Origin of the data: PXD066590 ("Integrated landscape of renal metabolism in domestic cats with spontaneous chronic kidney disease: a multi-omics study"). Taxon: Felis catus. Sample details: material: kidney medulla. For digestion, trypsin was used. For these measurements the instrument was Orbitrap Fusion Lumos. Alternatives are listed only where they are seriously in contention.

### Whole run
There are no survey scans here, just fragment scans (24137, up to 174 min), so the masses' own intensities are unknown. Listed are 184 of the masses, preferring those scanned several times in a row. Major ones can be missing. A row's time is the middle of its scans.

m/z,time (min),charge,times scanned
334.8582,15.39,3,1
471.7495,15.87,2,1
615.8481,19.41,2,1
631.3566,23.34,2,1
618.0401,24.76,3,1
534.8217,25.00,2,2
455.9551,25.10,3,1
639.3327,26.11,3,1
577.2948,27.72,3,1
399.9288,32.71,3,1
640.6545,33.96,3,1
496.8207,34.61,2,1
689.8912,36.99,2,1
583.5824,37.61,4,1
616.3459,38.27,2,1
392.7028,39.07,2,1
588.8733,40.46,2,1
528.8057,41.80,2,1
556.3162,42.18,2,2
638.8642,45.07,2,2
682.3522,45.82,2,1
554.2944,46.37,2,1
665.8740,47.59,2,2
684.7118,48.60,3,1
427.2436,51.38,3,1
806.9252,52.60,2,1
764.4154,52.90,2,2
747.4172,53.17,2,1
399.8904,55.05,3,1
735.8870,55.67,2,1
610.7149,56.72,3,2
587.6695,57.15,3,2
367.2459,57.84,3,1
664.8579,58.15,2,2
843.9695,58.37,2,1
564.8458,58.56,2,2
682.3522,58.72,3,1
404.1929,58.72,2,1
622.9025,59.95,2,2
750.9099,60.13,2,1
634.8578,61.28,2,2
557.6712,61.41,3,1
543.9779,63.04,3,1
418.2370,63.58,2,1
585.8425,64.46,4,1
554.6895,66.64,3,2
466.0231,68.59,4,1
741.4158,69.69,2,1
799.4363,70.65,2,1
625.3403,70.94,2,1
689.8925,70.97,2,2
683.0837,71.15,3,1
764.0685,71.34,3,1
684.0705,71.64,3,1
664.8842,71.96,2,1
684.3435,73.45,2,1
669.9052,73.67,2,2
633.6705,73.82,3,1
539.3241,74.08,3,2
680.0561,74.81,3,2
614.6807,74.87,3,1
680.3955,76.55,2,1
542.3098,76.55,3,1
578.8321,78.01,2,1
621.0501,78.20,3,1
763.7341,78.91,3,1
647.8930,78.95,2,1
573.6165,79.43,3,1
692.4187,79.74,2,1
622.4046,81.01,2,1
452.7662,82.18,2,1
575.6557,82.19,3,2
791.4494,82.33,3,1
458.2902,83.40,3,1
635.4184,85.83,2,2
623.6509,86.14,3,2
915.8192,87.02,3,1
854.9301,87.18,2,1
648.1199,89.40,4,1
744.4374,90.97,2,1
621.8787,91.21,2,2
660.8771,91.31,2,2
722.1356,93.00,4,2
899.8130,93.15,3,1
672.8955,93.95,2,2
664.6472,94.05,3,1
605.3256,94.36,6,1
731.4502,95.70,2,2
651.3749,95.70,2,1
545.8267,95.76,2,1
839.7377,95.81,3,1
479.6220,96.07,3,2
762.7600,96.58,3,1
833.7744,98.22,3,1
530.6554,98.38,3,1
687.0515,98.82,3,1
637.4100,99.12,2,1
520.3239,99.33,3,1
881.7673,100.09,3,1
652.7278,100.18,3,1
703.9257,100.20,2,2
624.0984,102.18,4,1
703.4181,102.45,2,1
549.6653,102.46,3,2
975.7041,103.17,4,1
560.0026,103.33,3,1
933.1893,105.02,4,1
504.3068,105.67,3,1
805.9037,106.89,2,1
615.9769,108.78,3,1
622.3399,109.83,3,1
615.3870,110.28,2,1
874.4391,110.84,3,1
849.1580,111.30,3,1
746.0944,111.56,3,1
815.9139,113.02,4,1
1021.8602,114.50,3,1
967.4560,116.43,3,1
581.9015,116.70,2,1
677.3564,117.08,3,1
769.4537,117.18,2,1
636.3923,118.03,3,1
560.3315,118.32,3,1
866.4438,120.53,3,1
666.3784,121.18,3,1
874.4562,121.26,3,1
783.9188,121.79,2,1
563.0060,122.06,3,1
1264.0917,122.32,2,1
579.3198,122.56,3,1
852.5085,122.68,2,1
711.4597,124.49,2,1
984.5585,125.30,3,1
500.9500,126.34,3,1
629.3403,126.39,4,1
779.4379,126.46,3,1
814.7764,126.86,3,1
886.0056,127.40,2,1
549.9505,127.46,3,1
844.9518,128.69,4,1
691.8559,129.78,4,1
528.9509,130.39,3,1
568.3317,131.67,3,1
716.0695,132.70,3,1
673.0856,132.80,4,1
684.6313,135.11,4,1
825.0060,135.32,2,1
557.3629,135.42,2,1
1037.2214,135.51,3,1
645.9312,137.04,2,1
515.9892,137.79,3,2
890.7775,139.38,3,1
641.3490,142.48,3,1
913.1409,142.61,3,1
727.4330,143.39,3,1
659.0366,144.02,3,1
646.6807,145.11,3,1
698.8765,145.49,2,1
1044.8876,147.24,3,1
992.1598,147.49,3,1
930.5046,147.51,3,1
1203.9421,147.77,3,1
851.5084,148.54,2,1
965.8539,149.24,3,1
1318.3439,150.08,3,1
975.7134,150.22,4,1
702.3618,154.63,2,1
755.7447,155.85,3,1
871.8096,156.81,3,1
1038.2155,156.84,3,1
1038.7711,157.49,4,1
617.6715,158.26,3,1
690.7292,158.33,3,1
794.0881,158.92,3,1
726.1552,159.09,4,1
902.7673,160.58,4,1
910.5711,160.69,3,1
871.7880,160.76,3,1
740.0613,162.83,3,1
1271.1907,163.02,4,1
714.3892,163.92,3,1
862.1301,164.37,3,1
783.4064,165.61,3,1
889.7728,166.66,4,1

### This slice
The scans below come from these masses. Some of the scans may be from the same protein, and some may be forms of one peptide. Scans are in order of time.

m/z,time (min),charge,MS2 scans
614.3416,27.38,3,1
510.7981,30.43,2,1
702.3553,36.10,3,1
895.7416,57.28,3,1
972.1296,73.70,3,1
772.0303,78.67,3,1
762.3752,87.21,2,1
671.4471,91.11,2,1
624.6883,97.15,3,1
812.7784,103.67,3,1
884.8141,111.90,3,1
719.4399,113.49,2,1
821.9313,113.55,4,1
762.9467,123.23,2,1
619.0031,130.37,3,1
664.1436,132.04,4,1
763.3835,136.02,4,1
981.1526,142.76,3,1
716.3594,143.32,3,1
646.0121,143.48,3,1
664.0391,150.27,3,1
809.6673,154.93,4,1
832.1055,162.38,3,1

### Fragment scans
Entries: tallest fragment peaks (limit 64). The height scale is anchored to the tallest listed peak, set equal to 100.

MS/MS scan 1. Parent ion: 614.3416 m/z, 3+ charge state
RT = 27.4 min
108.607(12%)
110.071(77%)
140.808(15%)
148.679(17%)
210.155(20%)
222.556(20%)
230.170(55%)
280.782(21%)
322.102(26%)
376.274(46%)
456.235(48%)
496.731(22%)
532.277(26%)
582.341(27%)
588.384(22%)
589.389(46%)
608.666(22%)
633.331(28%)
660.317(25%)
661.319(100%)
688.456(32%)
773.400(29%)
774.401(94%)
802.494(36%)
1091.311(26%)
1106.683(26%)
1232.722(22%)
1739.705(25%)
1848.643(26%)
Peptide candidates:
1) [TMT6plex]-AC[Carbamidomethyl]AELHQNVNVK[TMT6plex]	confident, 99%
Protein: Vacuolar protein sorting-associated protein 35 (VPS35, A0ABI7W6R7)
Explained peaks: 376.274 = y1, 589.389 = y3, 688.456 = y4, 802.494 = y5, 532.277 = b3, 661.319 = b4, 774.401 = b5, 456.235 = b6++, 582.341 = y8-NH3++, 608.666 = parent-NH3+++, 110.071 = H immonium, 230.170 = intact tag

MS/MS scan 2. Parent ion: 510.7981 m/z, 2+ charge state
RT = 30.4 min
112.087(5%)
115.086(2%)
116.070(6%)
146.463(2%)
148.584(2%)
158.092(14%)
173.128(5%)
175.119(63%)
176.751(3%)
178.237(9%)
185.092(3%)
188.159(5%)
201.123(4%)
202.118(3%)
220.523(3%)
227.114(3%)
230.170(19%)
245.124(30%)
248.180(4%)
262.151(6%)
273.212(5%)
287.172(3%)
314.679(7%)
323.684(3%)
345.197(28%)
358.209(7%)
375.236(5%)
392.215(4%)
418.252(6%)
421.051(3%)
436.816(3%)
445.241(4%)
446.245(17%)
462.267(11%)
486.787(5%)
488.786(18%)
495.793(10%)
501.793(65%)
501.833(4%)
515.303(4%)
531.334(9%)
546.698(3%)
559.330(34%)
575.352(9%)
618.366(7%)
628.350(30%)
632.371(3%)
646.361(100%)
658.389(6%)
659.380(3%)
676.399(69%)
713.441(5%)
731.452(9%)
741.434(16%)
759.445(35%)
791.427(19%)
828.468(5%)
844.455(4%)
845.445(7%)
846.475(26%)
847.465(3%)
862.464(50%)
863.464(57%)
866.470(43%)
Peptide candidates:
1) [TMT6plex]-DTLSISR	confident, 99%
Protein: Ig-like domain-containing protein (A0ABI7Y2L6)
Explained peaks: 175.119 = y1, 262.151 = y2, 375.236 = y3, 462.267 = y4, 575.352 = y5, 676.399 = y6, 345.197 = b1, 446.245 = b2, 559.330 = b3, 646.361 = b4, 759.445 = b5, 846.475 = b6, 158.092 = y1-NH3, 245.124 = y2-NH3, 358.209 = y3-NH3, 445.241 = y4-NH3, 658.389 = y6-H2O, 628.350 = b4-H2O, 741.434 = b5-H2O, 828.468 = b6-H2O, 418.252 = a2, 531.334 = a3, 618.366 = a4, 731.452 = a5, 501.793 = parent-H2O++, 173.128 = internal LS-CO, 201.123 = internal LS, 112.087 = R-NH3 immonium, 230.170 = intact tag

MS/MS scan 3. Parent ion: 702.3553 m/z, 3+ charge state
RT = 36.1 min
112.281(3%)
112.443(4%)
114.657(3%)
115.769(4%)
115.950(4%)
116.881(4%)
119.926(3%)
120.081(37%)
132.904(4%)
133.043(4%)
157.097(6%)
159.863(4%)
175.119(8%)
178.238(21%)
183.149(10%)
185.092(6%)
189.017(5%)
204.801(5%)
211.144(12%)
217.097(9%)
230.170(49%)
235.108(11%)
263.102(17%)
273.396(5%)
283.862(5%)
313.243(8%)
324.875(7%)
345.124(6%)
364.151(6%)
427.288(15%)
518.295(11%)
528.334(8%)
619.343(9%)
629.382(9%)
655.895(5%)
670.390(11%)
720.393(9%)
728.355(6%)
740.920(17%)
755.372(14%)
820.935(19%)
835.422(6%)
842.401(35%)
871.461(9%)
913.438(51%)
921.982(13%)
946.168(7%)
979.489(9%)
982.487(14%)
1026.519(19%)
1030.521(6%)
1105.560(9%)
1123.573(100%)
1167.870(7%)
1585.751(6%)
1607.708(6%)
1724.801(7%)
Peptide candidates:
1) FDTTC[Carbamidomethyl]K[TMT6plex]PLASTTQYSR	confident, 99%
Protein: C2 domain-containing protein (MYOF, A0ABI7XJ63)
Explained peaks: 175.119 = y1, 755.372 = y6, 842.401 = y7, 913.438 = y8, 1026.519 = y9, 1123.573 = y10, 740.920 = y11++, 820.935 = y12++, 871.461 = y13++, 921.982 = y14++, 979.489 = y15++, 263.102 = b2, 364.151 = b3, 982.487 = b6, 1105.560 = y10-H2O, 235.108 = a2, 183.149 = internal PL-CO, 211.144 = internal PL, 518.295 = internal C[Carbamidomethyl]K[TMT6plex], 619.343 = internal TC[Carbamidomethyl]K[TMT6plex], 720.393 = internal TTC[Carbamidomethyl]K[TMT6plex], 120.081 = F immonium, 133.043 = C(cam) immonium, 230.170 = intact tag

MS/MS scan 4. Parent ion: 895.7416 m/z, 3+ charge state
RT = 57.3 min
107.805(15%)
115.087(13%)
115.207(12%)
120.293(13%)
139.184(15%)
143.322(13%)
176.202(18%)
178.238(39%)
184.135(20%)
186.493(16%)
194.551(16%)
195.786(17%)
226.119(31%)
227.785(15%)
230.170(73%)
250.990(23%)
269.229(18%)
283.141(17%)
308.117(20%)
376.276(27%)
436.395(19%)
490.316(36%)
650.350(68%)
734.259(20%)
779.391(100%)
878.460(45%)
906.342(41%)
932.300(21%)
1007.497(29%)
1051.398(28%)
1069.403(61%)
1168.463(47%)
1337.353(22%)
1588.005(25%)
Peptide candidates:
1) ATYGC[Carbamidomethyl]HDTYVLDGPQEVEC[Carbamidomethyl]NK[TMT6plex]	fairly confident, 90%
Protein: Beta-2-glycoprotein 1 (APOH, A0ABI7X0U0)
Explained peaks: 376.276 = y1, 490.316 = y2, 650.350 = y3, 779.391 = y4, 878.460 = y5, 1007.497 = y6, 906.342 = b8, 1069.403 = b9, 1168.463 = b10, 1051.398 = b9-H2O, 226.119 = internal PQ, 283.141 = internal GPQ, 230.170 = intact tag

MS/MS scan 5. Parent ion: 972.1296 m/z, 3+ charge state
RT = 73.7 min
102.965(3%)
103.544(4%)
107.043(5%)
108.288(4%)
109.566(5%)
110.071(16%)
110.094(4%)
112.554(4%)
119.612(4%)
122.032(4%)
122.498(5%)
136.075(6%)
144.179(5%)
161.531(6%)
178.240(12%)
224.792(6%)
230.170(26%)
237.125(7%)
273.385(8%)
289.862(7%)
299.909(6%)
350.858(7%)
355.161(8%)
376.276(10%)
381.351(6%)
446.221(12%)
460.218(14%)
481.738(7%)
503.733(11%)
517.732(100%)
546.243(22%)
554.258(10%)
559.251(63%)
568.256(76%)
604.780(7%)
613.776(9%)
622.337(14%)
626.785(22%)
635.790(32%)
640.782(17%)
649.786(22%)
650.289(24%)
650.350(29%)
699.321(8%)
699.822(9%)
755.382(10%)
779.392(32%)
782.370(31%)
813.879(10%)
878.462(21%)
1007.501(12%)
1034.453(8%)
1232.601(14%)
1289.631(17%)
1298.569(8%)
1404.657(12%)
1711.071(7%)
Compared with scan 4, the neutral mass is about 229.16 Da heavier. The peaks in common include scan 4's y1, y3, y4, y5 and y6. Shifted by that mass: scan 4's b9 to 1298.569.
Peptide candidates:
1) [TMT6plex]-ATYGC[Carbamidomethyl]HDTYVLDGPQEVEC[Carbamidomethyl]NK[TMT6plex]	confident, 99%
Protein: Beta-2-glycoprotein 1 (APOH, A0ABI7X0U0)
Explained peaks: 376.276 = y1, 650.350 = y3, 779.392 = y4, 878.462 = y5, 1007.501 = y6, 1232.601 = y8, 1289.631 = y9, 1404.657 = y10, 622.337 = b4, 782.370 = b5, 460.218 = b6++, 1034.453 = b7, 517.732 = b7++, 568.256 = b8++, 1298.569 = b9, 649.786 = b9++, 699.321 = b10++, 559.251 = b8-H2O++, 640.782 = b9-H2O++, 355.161 = internal PQE, 110.071 = H immonium, 136.075 = Y immonium, 230.170 = intact tag, 650.289 = b9++ M+1, 699.822 = b10++ M+1

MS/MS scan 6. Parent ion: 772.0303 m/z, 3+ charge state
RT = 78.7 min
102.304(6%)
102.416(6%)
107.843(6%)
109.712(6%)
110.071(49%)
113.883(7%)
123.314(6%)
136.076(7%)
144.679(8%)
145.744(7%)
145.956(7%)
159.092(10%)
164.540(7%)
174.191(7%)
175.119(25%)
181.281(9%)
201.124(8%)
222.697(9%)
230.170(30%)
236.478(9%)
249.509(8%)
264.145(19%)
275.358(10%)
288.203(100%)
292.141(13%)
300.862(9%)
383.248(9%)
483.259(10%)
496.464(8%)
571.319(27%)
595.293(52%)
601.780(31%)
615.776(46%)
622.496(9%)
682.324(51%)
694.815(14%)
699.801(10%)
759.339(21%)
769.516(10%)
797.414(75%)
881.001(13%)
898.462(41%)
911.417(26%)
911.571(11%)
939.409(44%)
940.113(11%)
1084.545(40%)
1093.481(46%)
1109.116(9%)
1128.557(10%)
Peptide candidates:
1) [TMT6plex]-SYDSPC[Carbamidomethyl]PGHWTPEAPDLR	confident, 99%
Protein: CARD domain-containing protein (NOL3, A0ABI7W7I4)
Explained peaks: 175.119 = y1, 288.203 = y2, 571.319 = y5, 797.414 = y7, 898.462 = y8, 1084.545 = y9, 595.293 = b3, 682.324 = b4, 939.409 = b6, 1093.481 = b8, 615.776 = b9++, 759.339 = b11++, 483.259 = y4-NH3, 911.417 = a6, 292.141 = internal PGH, 110.071 = H immonium, 136.076 = Y immonium, 159.092 = W immonium, 230.170 = intact tag

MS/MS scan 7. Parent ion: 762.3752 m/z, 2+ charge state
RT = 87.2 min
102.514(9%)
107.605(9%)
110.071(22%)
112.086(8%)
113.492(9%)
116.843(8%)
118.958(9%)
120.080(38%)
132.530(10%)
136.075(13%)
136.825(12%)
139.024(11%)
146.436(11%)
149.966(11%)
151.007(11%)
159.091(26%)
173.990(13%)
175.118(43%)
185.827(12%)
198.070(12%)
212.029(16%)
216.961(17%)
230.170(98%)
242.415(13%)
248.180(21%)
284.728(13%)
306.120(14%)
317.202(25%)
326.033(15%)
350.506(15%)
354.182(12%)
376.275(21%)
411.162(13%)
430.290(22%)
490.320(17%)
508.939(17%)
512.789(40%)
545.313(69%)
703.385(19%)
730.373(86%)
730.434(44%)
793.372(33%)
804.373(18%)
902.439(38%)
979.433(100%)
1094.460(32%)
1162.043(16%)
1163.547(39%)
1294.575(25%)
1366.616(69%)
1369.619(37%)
Peptide candidates:
1) [TMT6plex]-SLDGEGNFNWR	confident, 99%
Protein: C2 domain-containing protein (MYOF, A0ABI7XJ63)
Explained peaks: 175.118 = y1, 793.372 = y6, 979.433 = y8, 1094.460 = y9, 317.202 = b1, 430.290 = b2, 545.313 = b3, 902.439 = b7, 1163.547 = b9, 112.086 = R-NH3 immonium, 120.080 = F immonium, 159.091 = W immonium, 230.170 = intact tag

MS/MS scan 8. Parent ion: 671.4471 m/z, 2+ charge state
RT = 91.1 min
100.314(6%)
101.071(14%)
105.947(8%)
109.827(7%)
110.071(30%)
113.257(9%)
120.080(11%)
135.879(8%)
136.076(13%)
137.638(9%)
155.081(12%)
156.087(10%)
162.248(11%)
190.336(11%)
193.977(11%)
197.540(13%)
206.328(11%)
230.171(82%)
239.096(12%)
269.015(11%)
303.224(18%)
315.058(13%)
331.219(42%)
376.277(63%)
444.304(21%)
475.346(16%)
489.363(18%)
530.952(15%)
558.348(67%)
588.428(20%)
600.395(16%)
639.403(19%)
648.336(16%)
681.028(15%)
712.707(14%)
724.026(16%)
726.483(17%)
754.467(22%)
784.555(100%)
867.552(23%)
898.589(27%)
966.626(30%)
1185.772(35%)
Peptide candidates:
1) [TMT6plex]-TLNPVLVK[TMT6plex]	confident, 99%
Protein: STAS domain-containing protein (SLC26A2, A0ABI7Z148)
Explained peaks: 376.277 = y1, 475.346 = y2, 588.428 = y3, 784.555 = y5, 898.589 = y6, 331.219 = b1, 444.304 = b2, 558.348 = b3, 754.467 = b5, 867.552 = b6, 966.626 = b7, 303.224 = a1, 230.171 = intact tag

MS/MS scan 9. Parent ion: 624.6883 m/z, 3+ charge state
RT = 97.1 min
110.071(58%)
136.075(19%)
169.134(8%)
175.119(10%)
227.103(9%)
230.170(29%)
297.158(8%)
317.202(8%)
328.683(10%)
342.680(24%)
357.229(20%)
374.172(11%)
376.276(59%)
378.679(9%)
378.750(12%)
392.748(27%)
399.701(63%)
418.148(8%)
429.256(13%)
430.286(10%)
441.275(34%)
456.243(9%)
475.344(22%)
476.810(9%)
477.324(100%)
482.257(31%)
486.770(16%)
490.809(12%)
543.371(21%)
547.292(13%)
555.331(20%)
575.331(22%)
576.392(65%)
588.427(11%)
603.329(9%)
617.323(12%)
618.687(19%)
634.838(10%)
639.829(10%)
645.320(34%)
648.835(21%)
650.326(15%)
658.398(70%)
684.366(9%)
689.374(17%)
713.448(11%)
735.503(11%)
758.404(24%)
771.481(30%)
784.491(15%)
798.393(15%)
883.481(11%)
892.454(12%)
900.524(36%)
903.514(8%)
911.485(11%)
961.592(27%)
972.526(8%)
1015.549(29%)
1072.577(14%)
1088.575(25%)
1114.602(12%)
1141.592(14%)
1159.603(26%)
Peptide candidates:
1) [TMT6plex]-SLLDLEN[Deamidated]GSHVTK[TMT6plex]	confident, 99%
Protein: Periplakin (PPL, A0ABI7WGU8)
Explained peaks: 376.276 = y1, 477.324 = y2, 576.392 = y3, 713.448 = y4, 357.229 = y4++, 429.256 = y6++, 972.526 = y7, 486.770 = y7++, 317.202 = b1, 430.286 = b2, 543.371 = b3, 658.398 = b4, 771.481 = b5, 900.524 = b6, 1015.549 = b7, 1072.577 = b8, 1159.603 = b9, 648.835 = b10++, 1141.592 = b9-H2O, 639.829 = b10-H2O++, 618.687 = parent-H2O+++, 110.071 = H immonium, 230.170 = intact tag

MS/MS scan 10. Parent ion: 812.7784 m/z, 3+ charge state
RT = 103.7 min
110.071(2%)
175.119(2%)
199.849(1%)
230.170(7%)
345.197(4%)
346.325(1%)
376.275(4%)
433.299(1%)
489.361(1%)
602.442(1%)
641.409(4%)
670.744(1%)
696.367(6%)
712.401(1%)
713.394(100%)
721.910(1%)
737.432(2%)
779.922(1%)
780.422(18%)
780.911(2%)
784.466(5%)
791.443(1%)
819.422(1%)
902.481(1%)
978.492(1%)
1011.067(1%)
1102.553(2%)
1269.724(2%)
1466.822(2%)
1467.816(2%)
Peptide candidates: unidentified

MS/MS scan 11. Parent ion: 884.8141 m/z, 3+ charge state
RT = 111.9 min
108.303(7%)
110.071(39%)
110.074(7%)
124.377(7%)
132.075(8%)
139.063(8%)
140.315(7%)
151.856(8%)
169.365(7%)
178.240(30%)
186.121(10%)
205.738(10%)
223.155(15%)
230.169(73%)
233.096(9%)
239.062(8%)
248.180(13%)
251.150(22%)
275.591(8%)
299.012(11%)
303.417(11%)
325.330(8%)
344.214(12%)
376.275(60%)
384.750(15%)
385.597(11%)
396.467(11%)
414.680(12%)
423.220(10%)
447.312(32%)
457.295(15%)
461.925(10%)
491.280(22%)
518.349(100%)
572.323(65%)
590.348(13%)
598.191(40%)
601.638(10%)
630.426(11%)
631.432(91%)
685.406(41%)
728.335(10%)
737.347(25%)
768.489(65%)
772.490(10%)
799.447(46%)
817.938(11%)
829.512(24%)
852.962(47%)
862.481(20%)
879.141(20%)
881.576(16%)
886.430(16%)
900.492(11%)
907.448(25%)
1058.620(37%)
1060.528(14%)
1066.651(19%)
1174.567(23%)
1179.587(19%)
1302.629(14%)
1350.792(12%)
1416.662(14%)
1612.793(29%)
Peptide candidates:
1) [TMT6plex]-GGIDINTC[Carbamidomethyl]NQNGLNALHLAAK[TMT6plex]	confident, 99%
Protein: Ankyrin 2 (ANK2, A0ABI7YAW4)
Explained peaks: 376.275 = y1, 447.312 = y2, 518.349 = y3, 631.432 = y4, 768.489 = y5, 384.750 = y5++, 881.576 = y6, 1066.651 = y8, 1350.792 = y11, 344.214 = b2, 457.295 = b3, 572.323 = b4, 685.406 = b5, 799.447 = b6, 900.492 = b7, 1060.528 = b8, 1174.567 = b9, 1302.629 = b10, 1416.662 = b11, 879.141 = parent-NH3+++, 223.155 = internal LH-CO, 251.150 = internal LH, 110.071 = H immonium, 230.169 = intact tag

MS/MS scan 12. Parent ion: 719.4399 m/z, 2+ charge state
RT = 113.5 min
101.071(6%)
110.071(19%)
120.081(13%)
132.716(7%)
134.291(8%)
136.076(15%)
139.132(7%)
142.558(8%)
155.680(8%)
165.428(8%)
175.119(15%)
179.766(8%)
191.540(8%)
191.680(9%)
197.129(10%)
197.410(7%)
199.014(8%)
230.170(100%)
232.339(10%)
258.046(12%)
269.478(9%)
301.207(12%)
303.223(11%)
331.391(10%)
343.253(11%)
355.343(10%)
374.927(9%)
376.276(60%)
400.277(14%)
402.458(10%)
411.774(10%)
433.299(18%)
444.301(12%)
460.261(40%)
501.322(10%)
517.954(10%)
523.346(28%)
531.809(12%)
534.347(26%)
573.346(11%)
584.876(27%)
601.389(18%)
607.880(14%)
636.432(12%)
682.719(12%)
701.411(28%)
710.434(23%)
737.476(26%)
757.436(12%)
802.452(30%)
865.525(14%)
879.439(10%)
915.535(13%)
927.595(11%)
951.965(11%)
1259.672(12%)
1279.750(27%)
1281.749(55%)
Peptide candidates:
1) [TMT6plex]-TEIQTLFK[TMT6plex]	confident, 99%
Protein: ADP-ribosylation factor GTPase-activating protein 2 (ARFGAP2, A0ABI7YIB4)
Explained peaks: 376.276 = y1, 523.346 = y2, 636.432 = y3, 737.476 = y4, 460.261 = b2, 573.346 = b3, 701.411 = b4, 802.452 = b5, 915.535 = b6, 303.223 = a1, 710.434 = parent-H2O++, 101.071 = Q immonium, 120.081 = F immonium, 230.170 = intact tag

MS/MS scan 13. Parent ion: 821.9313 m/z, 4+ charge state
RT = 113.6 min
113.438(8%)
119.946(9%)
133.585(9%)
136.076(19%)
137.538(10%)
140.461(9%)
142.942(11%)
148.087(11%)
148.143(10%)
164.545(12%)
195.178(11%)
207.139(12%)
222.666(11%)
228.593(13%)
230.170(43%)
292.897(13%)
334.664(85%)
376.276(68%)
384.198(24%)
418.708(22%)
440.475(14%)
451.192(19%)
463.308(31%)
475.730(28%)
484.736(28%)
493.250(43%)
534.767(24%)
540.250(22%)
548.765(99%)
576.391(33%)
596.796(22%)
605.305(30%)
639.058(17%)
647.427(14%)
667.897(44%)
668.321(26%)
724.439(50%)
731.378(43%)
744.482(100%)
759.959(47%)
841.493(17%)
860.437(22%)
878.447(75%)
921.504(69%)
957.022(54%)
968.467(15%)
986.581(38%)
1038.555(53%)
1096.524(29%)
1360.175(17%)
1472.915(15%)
Peptide candidates:
1) [TMT6plex]-DHADVSNQLYAC[Carbamidomethyl]YAIGK[TMT6plex]DVQAMK[TMT6plex]	confident, 99%
Protein: V-type proton ATPase subunit B, brain isoform (PGM1, A0ABI7ZMF7)
Explained peaks: 376.276 = y1, 667.897 = y8++, 724.439 = y9++, 759.959 = y10++, 841.493 = y11++, 921.504 = y12++, 957.022 = y13++, 1038.555 = y14++, 668.321 = b4, 334.664 = b4++, 384.198 = b5++, 968.467 = b7, 484.736 = b7++, 1096.524 = b8, 548.765 = b8++, 605.305 = b9++, 860.437 = b19+++, 418.708 = b6-H2O++, 475.730 = b7-H2O++, 540.250 = b8-NH3++, 596.796 = b9-NH3++, 136.076 = Y immonium, 230.170 = intact tag

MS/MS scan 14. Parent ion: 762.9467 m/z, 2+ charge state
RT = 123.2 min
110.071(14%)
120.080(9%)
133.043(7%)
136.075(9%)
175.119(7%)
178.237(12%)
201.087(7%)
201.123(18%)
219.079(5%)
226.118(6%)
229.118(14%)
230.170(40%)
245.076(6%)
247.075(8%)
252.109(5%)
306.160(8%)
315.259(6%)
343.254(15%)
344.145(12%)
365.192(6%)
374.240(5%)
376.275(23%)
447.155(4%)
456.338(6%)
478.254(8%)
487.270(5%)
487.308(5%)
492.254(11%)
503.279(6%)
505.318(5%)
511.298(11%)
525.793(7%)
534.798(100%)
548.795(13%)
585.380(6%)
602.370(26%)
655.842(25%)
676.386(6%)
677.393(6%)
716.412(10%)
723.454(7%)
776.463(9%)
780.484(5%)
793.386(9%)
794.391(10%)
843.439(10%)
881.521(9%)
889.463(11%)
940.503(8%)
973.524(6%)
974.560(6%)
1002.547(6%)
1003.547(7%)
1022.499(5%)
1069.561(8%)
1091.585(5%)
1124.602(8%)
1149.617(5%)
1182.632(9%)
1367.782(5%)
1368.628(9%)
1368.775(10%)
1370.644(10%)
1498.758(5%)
Peptide candidates:
1) [TMT6plex]-LIEC[Carbamidomethyl]GSLFK[TMT6plex]	confident, 99%
Protein: Sema domain-containing protein (UBA7, A0ABI7ZKW7)
Explained peaks: 376.275 = y1, 723.454 = y4, 780.484 = y5, 940.503 = y6, 1069.561 = y7, 1182.632 = y8, 343.254 = b1, 456.338 = b2, 585.380 = b3, 889.463 = b6, 1002.547 = b7, 1149.617 = b8, 315.259 = a1, 120.080 = F immonium, 133.043 = C(cam) immonium, 230.170 = intact tag, 1003.547 = b7 M+1

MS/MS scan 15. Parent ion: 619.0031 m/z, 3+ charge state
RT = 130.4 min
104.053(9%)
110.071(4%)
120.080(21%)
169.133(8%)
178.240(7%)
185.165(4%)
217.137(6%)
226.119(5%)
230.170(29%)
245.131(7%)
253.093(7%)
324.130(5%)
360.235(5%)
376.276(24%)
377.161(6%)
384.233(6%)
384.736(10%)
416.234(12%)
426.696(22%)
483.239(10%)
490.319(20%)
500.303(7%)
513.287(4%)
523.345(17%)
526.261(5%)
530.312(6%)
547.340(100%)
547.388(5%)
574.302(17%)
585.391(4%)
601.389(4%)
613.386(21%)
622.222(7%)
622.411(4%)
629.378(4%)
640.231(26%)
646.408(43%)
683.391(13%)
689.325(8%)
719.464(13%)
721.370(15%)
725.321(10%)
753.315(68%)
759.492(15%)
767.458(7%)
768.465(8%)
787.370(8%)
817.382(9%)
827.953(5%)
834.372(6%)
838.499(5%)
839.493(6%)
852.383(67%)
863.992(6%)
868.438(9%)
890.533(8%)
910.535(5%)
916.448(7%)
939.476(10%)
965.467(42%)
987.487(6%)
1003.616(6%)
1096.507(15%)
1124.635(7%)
Peptide candidates:
1) DHADSNIVIMLVGNK[TMT6plex]	confident, 99%
Protein: RAB11B, member RAS oncogene family (A0ABI7ZMD3)
Explained peaks: 376.276 = y1, 490.319 = y2, 547.340 = y3, 646.408 = y4, 759.492 = y5, 890.533 = y6, 1003.616 = y7, 253.093 = b2, 324.130 = b3, 640.231 = b6, 753.315 = b7, 377.161 = b7++, 852.383 = b8, 426.696 = b8++, 965.467 = b9, 483.239 = b9++, 1096.507 = b10, 530.312 = y3-NH3, 629.378 = y4-NH3, 622.222 = b6-H2O, 834.372 = b8-H2O, 725.321 = a7, 217.137 = internal IM-CO, 245.131 = internal IM, 104.053 = M immonium, 110.071 = H immonium, 230.170 = intact tag

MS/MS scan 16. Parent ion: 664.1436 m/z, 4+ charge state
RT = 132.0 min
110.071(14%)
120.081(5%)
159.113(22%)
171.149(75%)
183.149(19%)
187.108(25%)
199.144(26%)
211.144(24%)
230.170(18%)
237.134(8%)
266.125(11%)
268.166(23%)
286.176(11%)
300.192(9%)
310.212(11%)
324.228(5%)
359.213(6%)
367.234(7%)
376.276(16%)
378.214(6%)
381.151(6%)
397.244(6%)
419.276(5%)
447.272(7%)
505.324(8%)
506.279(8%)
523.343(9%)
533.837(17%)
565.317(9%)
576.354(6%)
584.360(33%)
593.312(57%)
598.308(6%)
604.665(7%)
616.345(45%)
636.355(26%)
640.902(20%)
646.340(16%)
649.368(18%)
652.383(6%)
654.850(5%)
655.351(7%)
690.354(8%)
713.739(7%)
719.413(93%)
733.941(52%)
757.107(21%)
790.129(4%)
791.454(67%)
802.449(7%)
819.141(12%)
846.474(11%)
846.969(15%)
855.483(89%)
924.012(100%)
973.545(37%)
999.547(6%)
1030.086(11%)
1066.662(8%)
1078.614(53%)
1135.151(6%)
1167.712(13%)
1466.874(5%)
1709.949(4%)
Peptide candidates:
1) VVSVLPIVHQDWLTGK[TMT6plex]EFK[TMT6plex]	confident, 99%
Protein: Ig-like domain-containing protein (A0ABI7Y2L6)
Explained peaks: 376.276 = y1, 523.343 = y2, 652.383 = y3, 505.324 = y4++, 1066.662 = y5, 533.837 = y5++, 1167.712 = y6, 584.360 = y6++, 640.902 = y7++, 1466.874 = y8, 733.941 = y8++, 791.454 = y9++, 1709.949 = y10, 855.483 = y10++, 924.012 = y11++, 616.345 = y11+++, 973.545 = y12++, 649.368 = y12+++, 1030.086 = y13++, 1078.614 = y14++, 719.413 = y14+++, 1135.151 = y15++, 757.107 = y15+++, 790.129 = y16+++, 819.141 = y17+++, 199.144 = b2, 286.176 = b3, 846.474 = y10-H2O++, 846.969 = y10-NH3++, 268.166 = b3-H2O, 367.234 = b4-H2O, 171.149 = a2, 159.113 = internal VS-CO, 183.149 = internal LP-CO, 187.108 = internal VS, 211.144 = internal LP, 237.134 = internal VH, 266.125 = internal HQ, 300.192 = internal SVL, 310.212 = internal VLP, 324.228 = internal LPI, 381.151 = internal HQD, 397.244 = internal SVLP, 447.272 = internal PIVH, 690.354 = internal PIVHQD, 110.071 = H immonium, 120.081 = F immonium, 230.170 = intact tag

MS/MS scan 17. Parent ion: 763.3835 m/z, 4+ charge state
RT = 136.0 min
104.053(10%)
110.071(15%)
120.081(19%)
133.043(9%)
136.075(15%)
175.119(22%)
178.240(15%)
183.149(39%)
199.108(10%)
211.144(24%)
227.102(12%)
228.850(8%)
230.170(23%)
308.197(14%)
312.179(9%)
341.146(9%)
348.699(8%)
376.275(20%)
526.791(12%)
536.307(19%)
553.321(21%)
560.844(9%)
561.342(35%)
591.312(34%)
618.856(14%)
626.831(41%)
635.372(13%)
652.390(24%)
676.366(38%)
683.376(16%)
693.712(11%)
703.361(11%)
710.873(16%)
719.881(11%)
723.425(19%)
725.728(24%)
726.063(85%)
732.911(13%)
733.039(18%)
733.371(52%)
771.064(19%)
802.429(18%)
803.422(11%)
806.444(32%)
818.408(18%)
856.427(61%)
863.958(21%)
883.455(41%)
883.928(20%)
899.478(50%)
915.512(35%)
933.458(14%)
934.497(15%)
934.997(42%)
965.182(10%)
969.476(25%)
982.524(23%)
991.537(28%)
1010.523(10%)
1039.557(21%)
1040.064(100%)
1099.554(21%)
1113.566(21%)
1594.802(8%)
Peptide candidates:
1) [TMT6plex]-EGWTVLHEAVSTGDPEMVC[Carbamidomethyl]AVLQHR	confident, 99%
Protein: Ankyrin repeat domain-containing protein (ANKRD13A, A0ABI7ZR97)
Explained peaks: 175.119 = y1, 312.179 = y2, 553.321 = y4, 652.390 = y5, 723.425 = y6, 883.455 = y7, 982.524 = y8, 1113.566 = y9, 703.361 = b4, 802.429 = b5, 915.512 = b6, 526.791 = b7++, 591.312 = b8++, 626.831 = b9++, 676.366 = b10++, 719.881 = b11++, 856.427 = b14++, 969.476 = b16++, 710.873 = b11-H2O++, 104.053 = M immonium, 110.071 = H immonium, 133.043 = C(cam) immonium, 230.170 = intact tag

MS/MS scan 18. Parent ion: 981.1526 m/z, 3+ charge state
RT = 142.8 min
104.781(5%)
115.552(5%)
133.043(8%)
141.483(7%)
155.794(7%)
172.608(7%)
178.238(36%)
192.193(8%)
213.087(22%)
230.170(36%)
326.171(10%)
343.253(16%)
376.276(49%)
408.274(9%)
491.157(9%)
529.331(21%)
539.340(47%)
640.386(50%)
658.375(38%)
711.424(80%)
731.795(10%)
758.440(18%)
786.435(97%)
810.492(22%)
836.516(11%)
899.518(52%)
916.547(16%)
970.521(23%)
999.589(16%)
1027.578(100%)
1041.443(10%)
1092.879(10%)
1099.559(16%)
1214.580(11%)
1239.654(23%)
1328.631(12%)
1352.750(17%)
Peptide candidates:
1) [TMT6plex]-IWEQIQPDLC[Carbamidomethyl]TNDEC[Carbamidomethyl]VATYK[TMT6plex]	confident, 99%
Protein: tRNA-binding domain-containing protein (AIMP1, A0ABI7ZJ97)
Explained peaks: 376.276 = y1, 539.340 = y2, 640.386 = y3, 711.424 = y4, 810.492 = y5, 970.521 = y6, 1099.559 = y7, 1214.580 = y8, 1328.631 = y9, 343.253 = b1, 529.331 = b2, 658.375 = b3, 786.435 = b4, 899.518 = b5, 1027.578 = b6, 1239.654 = b8, 1352.750 = b9, 758.440 = a4, 213.087 = internal PD, 326.171 = internal PDL, 491.157 = internal C[Carbamidomethyl]TND, 133.043 = C(cam) immonium, 230.170 = intact tag

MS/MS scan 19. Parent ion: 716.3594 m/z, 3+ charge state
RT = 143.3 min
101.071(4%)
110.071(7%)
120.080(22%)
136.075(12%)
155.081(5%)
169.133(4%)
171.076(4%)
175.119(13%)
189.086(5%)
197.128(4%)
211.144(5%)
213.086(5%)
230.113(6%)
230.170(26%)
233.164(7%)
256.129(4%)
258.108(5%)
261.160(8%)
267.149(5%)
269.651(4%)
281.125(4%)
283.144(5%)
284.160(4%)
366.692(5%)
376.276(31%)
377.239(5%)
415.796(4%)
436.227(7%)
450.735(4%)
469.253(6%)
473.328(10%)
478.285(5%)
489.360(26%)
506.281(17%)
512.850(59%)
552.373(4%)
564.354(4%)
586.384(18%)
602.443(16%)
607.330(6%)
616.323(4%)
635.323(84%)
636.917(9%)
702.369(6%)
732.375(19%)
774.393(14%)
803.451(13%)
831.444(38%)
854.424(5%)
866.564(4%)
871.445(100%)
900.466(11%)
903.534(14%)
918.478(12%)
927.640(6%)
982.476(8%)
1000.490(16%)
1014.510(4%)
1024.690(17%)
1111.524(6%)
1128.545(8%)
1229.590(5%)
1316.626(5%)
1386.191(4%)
Peptide candidates:
1) [TMT6plex]-FEEPVSTQEPGTFFFR	confident, 99%
Protein: Sema domain-containing protein (UBA7, A0ABI7ZKW7)
Explained peaks: 175.119 = y1, 469.253 = y3, 616.323 = y4, 774.393 = y6, 871.445 = y7, 436.227 = y7++, 1000.490 = y8, 1128.545 = y9, 1229.590 = y10, 1316.626 = y11, 377.239 = b1, 506.281 = b2, 635.323 = b3, 732.375 = b4, 831.444 = b5, 918.478 = b6, 854.424 = y7-NH3, 982.476 = y8-H2O, 1111.524 = y9-NH3, 900.466 = b6-H2O, 478.285 = a2, 607.330 = a3, 803.451 = a5, 155.081 = internal PG, 169.133 = internal PV-CO, 171.076 = internal ST-H2O, 189.086 = internal ST, 197.128 = internal PV, 230.113 = internal TQ, 256.129 = internal PGT, 258.108 = internal QE, 284.160 = internal PVS, 101.071 = Q immonium, 120.080 = F immonium, 230.170 = intact tag

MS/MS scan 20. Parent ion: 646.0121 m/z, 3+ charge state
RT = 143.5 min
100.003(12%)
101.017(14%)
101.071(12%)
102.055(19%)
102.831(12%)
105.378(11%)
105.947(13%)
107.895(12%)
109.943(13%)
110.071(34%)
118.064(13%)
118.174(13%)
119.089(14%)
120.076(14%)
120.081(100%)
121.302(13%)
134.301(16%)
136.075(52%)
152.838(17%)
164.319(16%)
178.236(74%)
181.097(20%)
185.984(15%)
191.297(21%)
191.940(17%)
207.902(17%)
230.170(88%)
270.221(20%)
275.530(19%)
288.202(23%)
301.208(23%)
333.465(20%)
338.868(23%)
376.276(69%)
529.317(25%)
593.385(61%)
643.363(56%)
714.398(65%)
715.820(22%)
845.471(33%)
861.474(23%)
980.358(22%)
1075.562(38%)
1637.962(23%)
Peptide candidates:
1) [TMT6plex]-AEVNAFTESIEVELR	confident, 99%
Protein: Periplakin (PPL, A0ABI7WGU8)
Explained peaks: 288.202 = y2, 845.471 = y7, 1075.562 = y9, 301.208 = b1, 529.317 = b3, 643.363 = b4, 714.398 = b5, 861.474 = b6, 102.055 = E immonium, 120.081 = F immonium, 230.170 = intact tag

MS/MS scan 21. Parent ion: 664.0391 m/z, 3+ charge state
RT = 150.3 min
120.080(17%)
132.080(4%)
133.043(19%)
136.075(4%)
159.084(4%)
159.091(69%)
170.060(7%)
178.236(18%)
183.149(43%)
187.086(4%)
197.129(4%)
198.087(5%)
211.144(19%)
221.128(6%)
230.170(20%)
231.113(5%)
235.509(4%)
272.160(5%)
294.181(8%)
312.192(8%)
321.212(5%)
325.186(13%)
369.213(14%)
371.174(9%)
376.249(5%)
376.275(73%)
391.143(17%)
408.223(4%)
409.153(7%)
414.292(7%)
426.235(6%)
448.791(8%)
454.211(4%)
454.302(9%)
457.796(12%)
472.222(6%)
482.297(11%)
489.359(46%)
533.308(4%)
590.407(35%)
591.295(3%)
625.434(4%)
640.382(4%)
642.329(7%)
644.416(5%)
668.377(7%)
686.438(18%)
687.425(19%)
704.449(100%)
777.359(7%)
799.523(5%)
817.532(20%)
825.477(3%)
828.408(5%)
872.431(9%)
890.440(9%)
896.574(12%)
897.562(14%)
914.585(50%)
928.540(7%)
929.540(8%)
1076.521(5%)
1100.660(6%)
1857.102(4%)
Peptide candidates:
1) FTC[Carbamidomethyl]PLTGIWPINTLK[TMT6plex]	confident, 99%
Protein: Beta-2-glycoprotein 1 (APOH, A0ABI7X0U0)
Explained peaks: 376.275 = y1, 489.359 = y2, 590.407 = y3, 704.449 = y4, 817.532 = y5, 914.585 = y6, 457.796 = y6++, 1100.660 = y7, 409.153 = b3, 777.359 = b7, 890.440 = b8, 1076.521 = b9, 686.438 = y4-H2O, 687.425 = y4-NH3, 799.523 = y5-H2O, 896.574 = y6-H2O, 897.562 = y6-NH3, 448.791 = y6-H2O++, 231.113 = b2-H2O, 391.143 = b3-H2O, 872.431 = b8-H2O, 221.128 = a2, 183.149 = internal PL-CO, 211.144 = internal PL, 272.160 = internal LTG, 294.181 = internal PLT-H2O, 312.192 = internal PLT, 325.186 = internal PIN, 369.213 = internal PLTG, 371.174 = internal C[Carbamidomethyl]PL, 426.235 = internal PINT, 472.222 = internal TC[Carbamidomethyl]PL, 482.297 = internal PLTGI, 668.377 = internal PLTGIW, 120.080 = F immonium, 133.043 = C(cam) immonium, 159.091 = W immonium, 230.170 = intact tag

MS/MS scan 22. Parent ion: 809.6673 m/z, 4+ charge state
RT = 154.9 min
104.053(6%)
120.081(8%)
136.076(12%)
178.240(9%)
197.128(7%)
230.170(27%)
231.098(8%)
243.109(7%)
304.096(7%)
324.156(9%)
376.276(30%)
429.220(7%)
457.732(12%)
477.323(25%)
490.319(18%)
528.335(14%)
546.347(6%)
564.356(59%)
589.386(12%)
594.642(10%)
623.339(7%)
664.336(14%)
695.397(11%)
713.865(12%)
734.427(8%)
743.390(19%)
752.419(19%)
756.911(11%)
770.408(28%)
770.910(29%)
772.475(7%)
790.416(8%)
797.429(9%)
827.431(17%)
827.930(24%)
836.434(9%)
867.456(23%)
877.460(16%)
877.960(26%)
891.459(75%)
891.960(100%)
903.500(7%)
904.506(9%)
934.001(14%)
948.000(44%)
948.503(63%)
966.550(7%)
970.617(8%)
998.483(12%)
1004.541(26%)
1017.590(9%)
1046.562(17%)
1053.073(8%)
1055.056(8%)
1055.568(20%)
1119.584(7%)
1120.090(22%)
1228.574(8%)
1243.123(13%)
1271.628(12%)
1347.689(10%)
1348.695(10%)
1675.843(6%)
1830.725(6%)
Peptide candidates:
1) [TMT6plex]-GGNIGDGGGAADRVINQILTEMDGMSTK[TMT6plex]	confident, 99%
Protein: Transitional endoplasmic reticulum ATPase (VCP, A0ABI7XLY1)
Explained peaks: 376.276 = y1, 477.323 = y2, 564.356 = y3, 695.397 = y4, 752.419 = y5, 998.483 = y7, 1228.574 = y9, 743.390 = b6, 664.336 = b13++, 713.865 = b14++, 770.408 = b15++, 827.431 = b16++, 891.459 = b17++, 948.000 = b18++, 1004.541 = b19++, 1055.056 = b20++, 1119.584 = b21++, 546.347 = y3-H2O, 1046.562 = b20-NH3++, 231.098 = internal TE, 243.109 = internal NQ, 304.096 = internal MDG, 104.053 = M immonium, 230.170 = intact tag, 770.910 = b15++ M+1, 827.930 = b16++ M+1, 891.960 = b17++ M+1, 948.503 = b18++ M+1

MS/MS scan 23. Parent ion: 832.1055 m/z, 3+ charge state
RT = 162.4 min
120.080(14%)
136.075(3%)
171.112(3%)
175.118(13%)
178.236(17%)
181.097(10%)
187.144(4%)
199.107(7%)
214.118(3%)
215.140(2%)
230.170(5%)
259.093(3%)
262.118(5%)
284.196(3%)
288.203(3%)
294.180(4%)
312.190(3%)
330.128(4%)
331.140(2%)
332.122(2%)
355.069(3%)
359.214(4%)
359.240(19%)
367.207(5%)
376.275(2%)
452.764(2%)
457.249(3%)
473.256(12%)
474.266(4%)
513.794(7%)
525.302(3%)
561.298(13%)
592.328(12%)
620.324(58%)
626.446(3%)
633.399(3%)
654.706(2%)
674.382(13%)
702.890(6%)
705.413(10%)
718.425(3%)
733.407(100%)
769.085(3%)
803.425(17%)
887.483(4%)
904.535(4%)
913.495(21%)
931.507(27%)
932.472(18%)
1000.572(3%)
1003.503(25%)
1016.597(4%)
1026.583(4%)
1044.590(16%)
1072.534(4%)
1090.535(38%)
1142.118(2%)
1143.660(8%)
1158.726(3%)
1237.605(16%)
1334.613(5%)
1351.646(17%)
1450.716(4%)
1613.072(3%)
Peptide candidates:
1) [TMT6plex]-ENFIPTIVNFSAEEISDAIR	confident, 99%
Protein: AAA+ ATPase domain-containing protein (DYNC1H1, A0ABI7XU61)
Explained peaks: 175.118 = y1, 288.203 = y2, 359.240 = y3, 474.266 = y4, 561.298 = y5, 674.382 = y6, 803.425 = y7, 932.472 = y8, 1003.503 = y9, 1090.535 = y10, 1237.605 = y11, 1351.646 = y12, 1450.716 = y13, 359.214 = b1, 473.256 = b2, 620.324 = b3, 733.407 = b4, 931.507 = b6, 1044.590 = b7, 1143.660 = b8, 1072.534 = y10-H2O, 1334.613 = y12-NH3, 913.495 = b6-H2O, 1026.583 = b7-H2O, 592.328 = a3, 705.413 = a4, 1016.597 = a7, 171.112 = internal PT-CO, 181.097 = internal PT-H2O, 187.144 = internal TI-CO, 199.107 = internal PT, 214.118 = internal VN, 215.140 = internal TI, 259.093 = internal EE, 262.118 = internal NF, 294.180 = internal IPT-H2O, 312.190 = internal IPT, 330.128 = internal AEE, 525.302 = internal PTIVN, 120.080 = F immonium, 230.170 = intact tag

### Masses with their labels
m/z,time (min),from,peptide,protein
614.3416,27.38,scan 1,[TMT6plex]-AC[Carbamidomethyl]AELHQNVNVK[TMT6plex],VPS35
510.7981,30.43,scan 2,[TMT6plex]-DTLSISR,Ig-like domain-containing protein (A0ABI7Y2L6)
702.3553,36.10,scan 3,FDTTC[Carbamidomethyl]K[TMT6plex]PLASTTQYSR,MYOF
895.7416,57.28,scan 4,ATYGC[Carbamidomethyl]HDTYVLDGPQEVEC[Carbamidomethyl]NK[TMT6plex],APOH
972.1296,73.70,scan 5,[TMT6plex]-ATYGC[Carbamidomethyl]HDTYVLDGPQEVEC[Carbamidomethyl]NK[TMT6plex],APOH
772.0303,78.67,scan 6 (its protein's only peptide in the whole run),[TMT6plex]-SYDSPC[Carbamidomethyl]PGHWTPEAPDLR,NOL3 (rests on one peptide)
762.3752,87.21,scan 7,[TMT6plex]-SLDGEGNFNWR,MYOF
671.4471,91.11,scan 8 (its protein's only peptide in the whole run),[TMT6plex]-TLNPVLVK[TMT6plex],SLC26A2 (rests on one peptide)
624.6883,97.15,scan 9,[TMT6plex]-SLLDLEN[Deamidated]GSHVTK[TMT6plex],PPL
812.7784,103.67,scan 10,unknown,-
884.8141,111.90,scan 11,[TMT6plex]-GGIDINTC[Carbamidomethyl]NQNGLNALHLAAK[TMT6plex],ANK2
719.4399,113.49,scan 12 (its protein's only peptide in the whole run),[TMT6plex]-TEIQTLFK[TMT6plex],ARFGAP2 (rests on one peptide)
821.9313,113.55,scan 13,[TMT6plex]-DHADVSNQLYAC[Carbamidomethyl]YAIGK[TMT6plex]DVQAMK[TMT6plex],PGM1
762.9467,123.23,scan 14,[TMT6plex]-LIEC[Carbamidomethyl]GSLFK[TMT6plex],UBA7
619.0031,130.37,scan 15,DHADSNIVIMLVGNK[TMT6plex],"RAB11B, member RAS oncogene family (A0ABI7ZMD3)"
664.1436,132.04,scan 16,VVSVLPIVHQDWLTGK[TMT6plex]EFK[TMT6plex],Ig-like domain-containing protein (A0ABI7Y2L6)
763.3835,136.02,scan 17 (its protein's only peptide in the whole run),[TMT6plex]-EGWTVLHEAVSTGDPEMVC[Carbamidomethyl]AVLQHR,ANKRD13A (rests on one peptide)
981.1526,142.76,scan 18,[TMT6plex]-IWEQIQPDLC[Carbamidomethyl]TNDEC[Carbamidomethyl]VATYK[TMT6plex],AIMP1
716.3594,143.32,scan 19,[TMT6plex]-FEEPVSTQEPGTFFFR,UBA7
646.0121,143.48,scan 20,[TMT6plex]-AEVNAFTESIEVELR,PPL
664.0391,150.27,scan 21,FTC[Carbamidomethyl]PLTGIWPINTLK[TMT6plex],APOH
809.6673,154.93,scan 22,[TMT6plex]-GGNIGDGGGAADRVINQILTEMDGMSTK[TMT6plex],VCP
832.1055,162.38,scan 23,[TMT6plex]-ENFIPTIVNFSAEEISDAIR,DYNC1H1

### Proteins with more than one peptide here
- Scans 2 and 16: 2 peptides of Ig-like domain-containing protein (A0ABI7Y2L6). These scans cover residues 231-237 and 284-302 of its 431 residues.
- Scans 3 and 7: 2 peptides of C2 domain-containing protein (MYOF, A0ABI7XJ63). These scans cover residues 606-621 and 1856-1866 of its 2080 residues.
- Scans 4, 5 and 21: 2 peptides of Beta-2-glycoprotein 1 (APOH, A0ABI7X0U0). These scans cover residues 64-78 and 230-250 of its 345 residues.
- Scans 9 and 20: 2 peptides of Periplakin (PPL, A0ABI7WGU8). These scans cover residues 809-821 and 1363-1377 of its 1753 residues.
- Scans 14 and 19: 2 peptides of Sema domain-containing protein (UBA7, A0ABI7ZKW7). These scans cover residues 146-154 and 748-763 of its 1878 residues.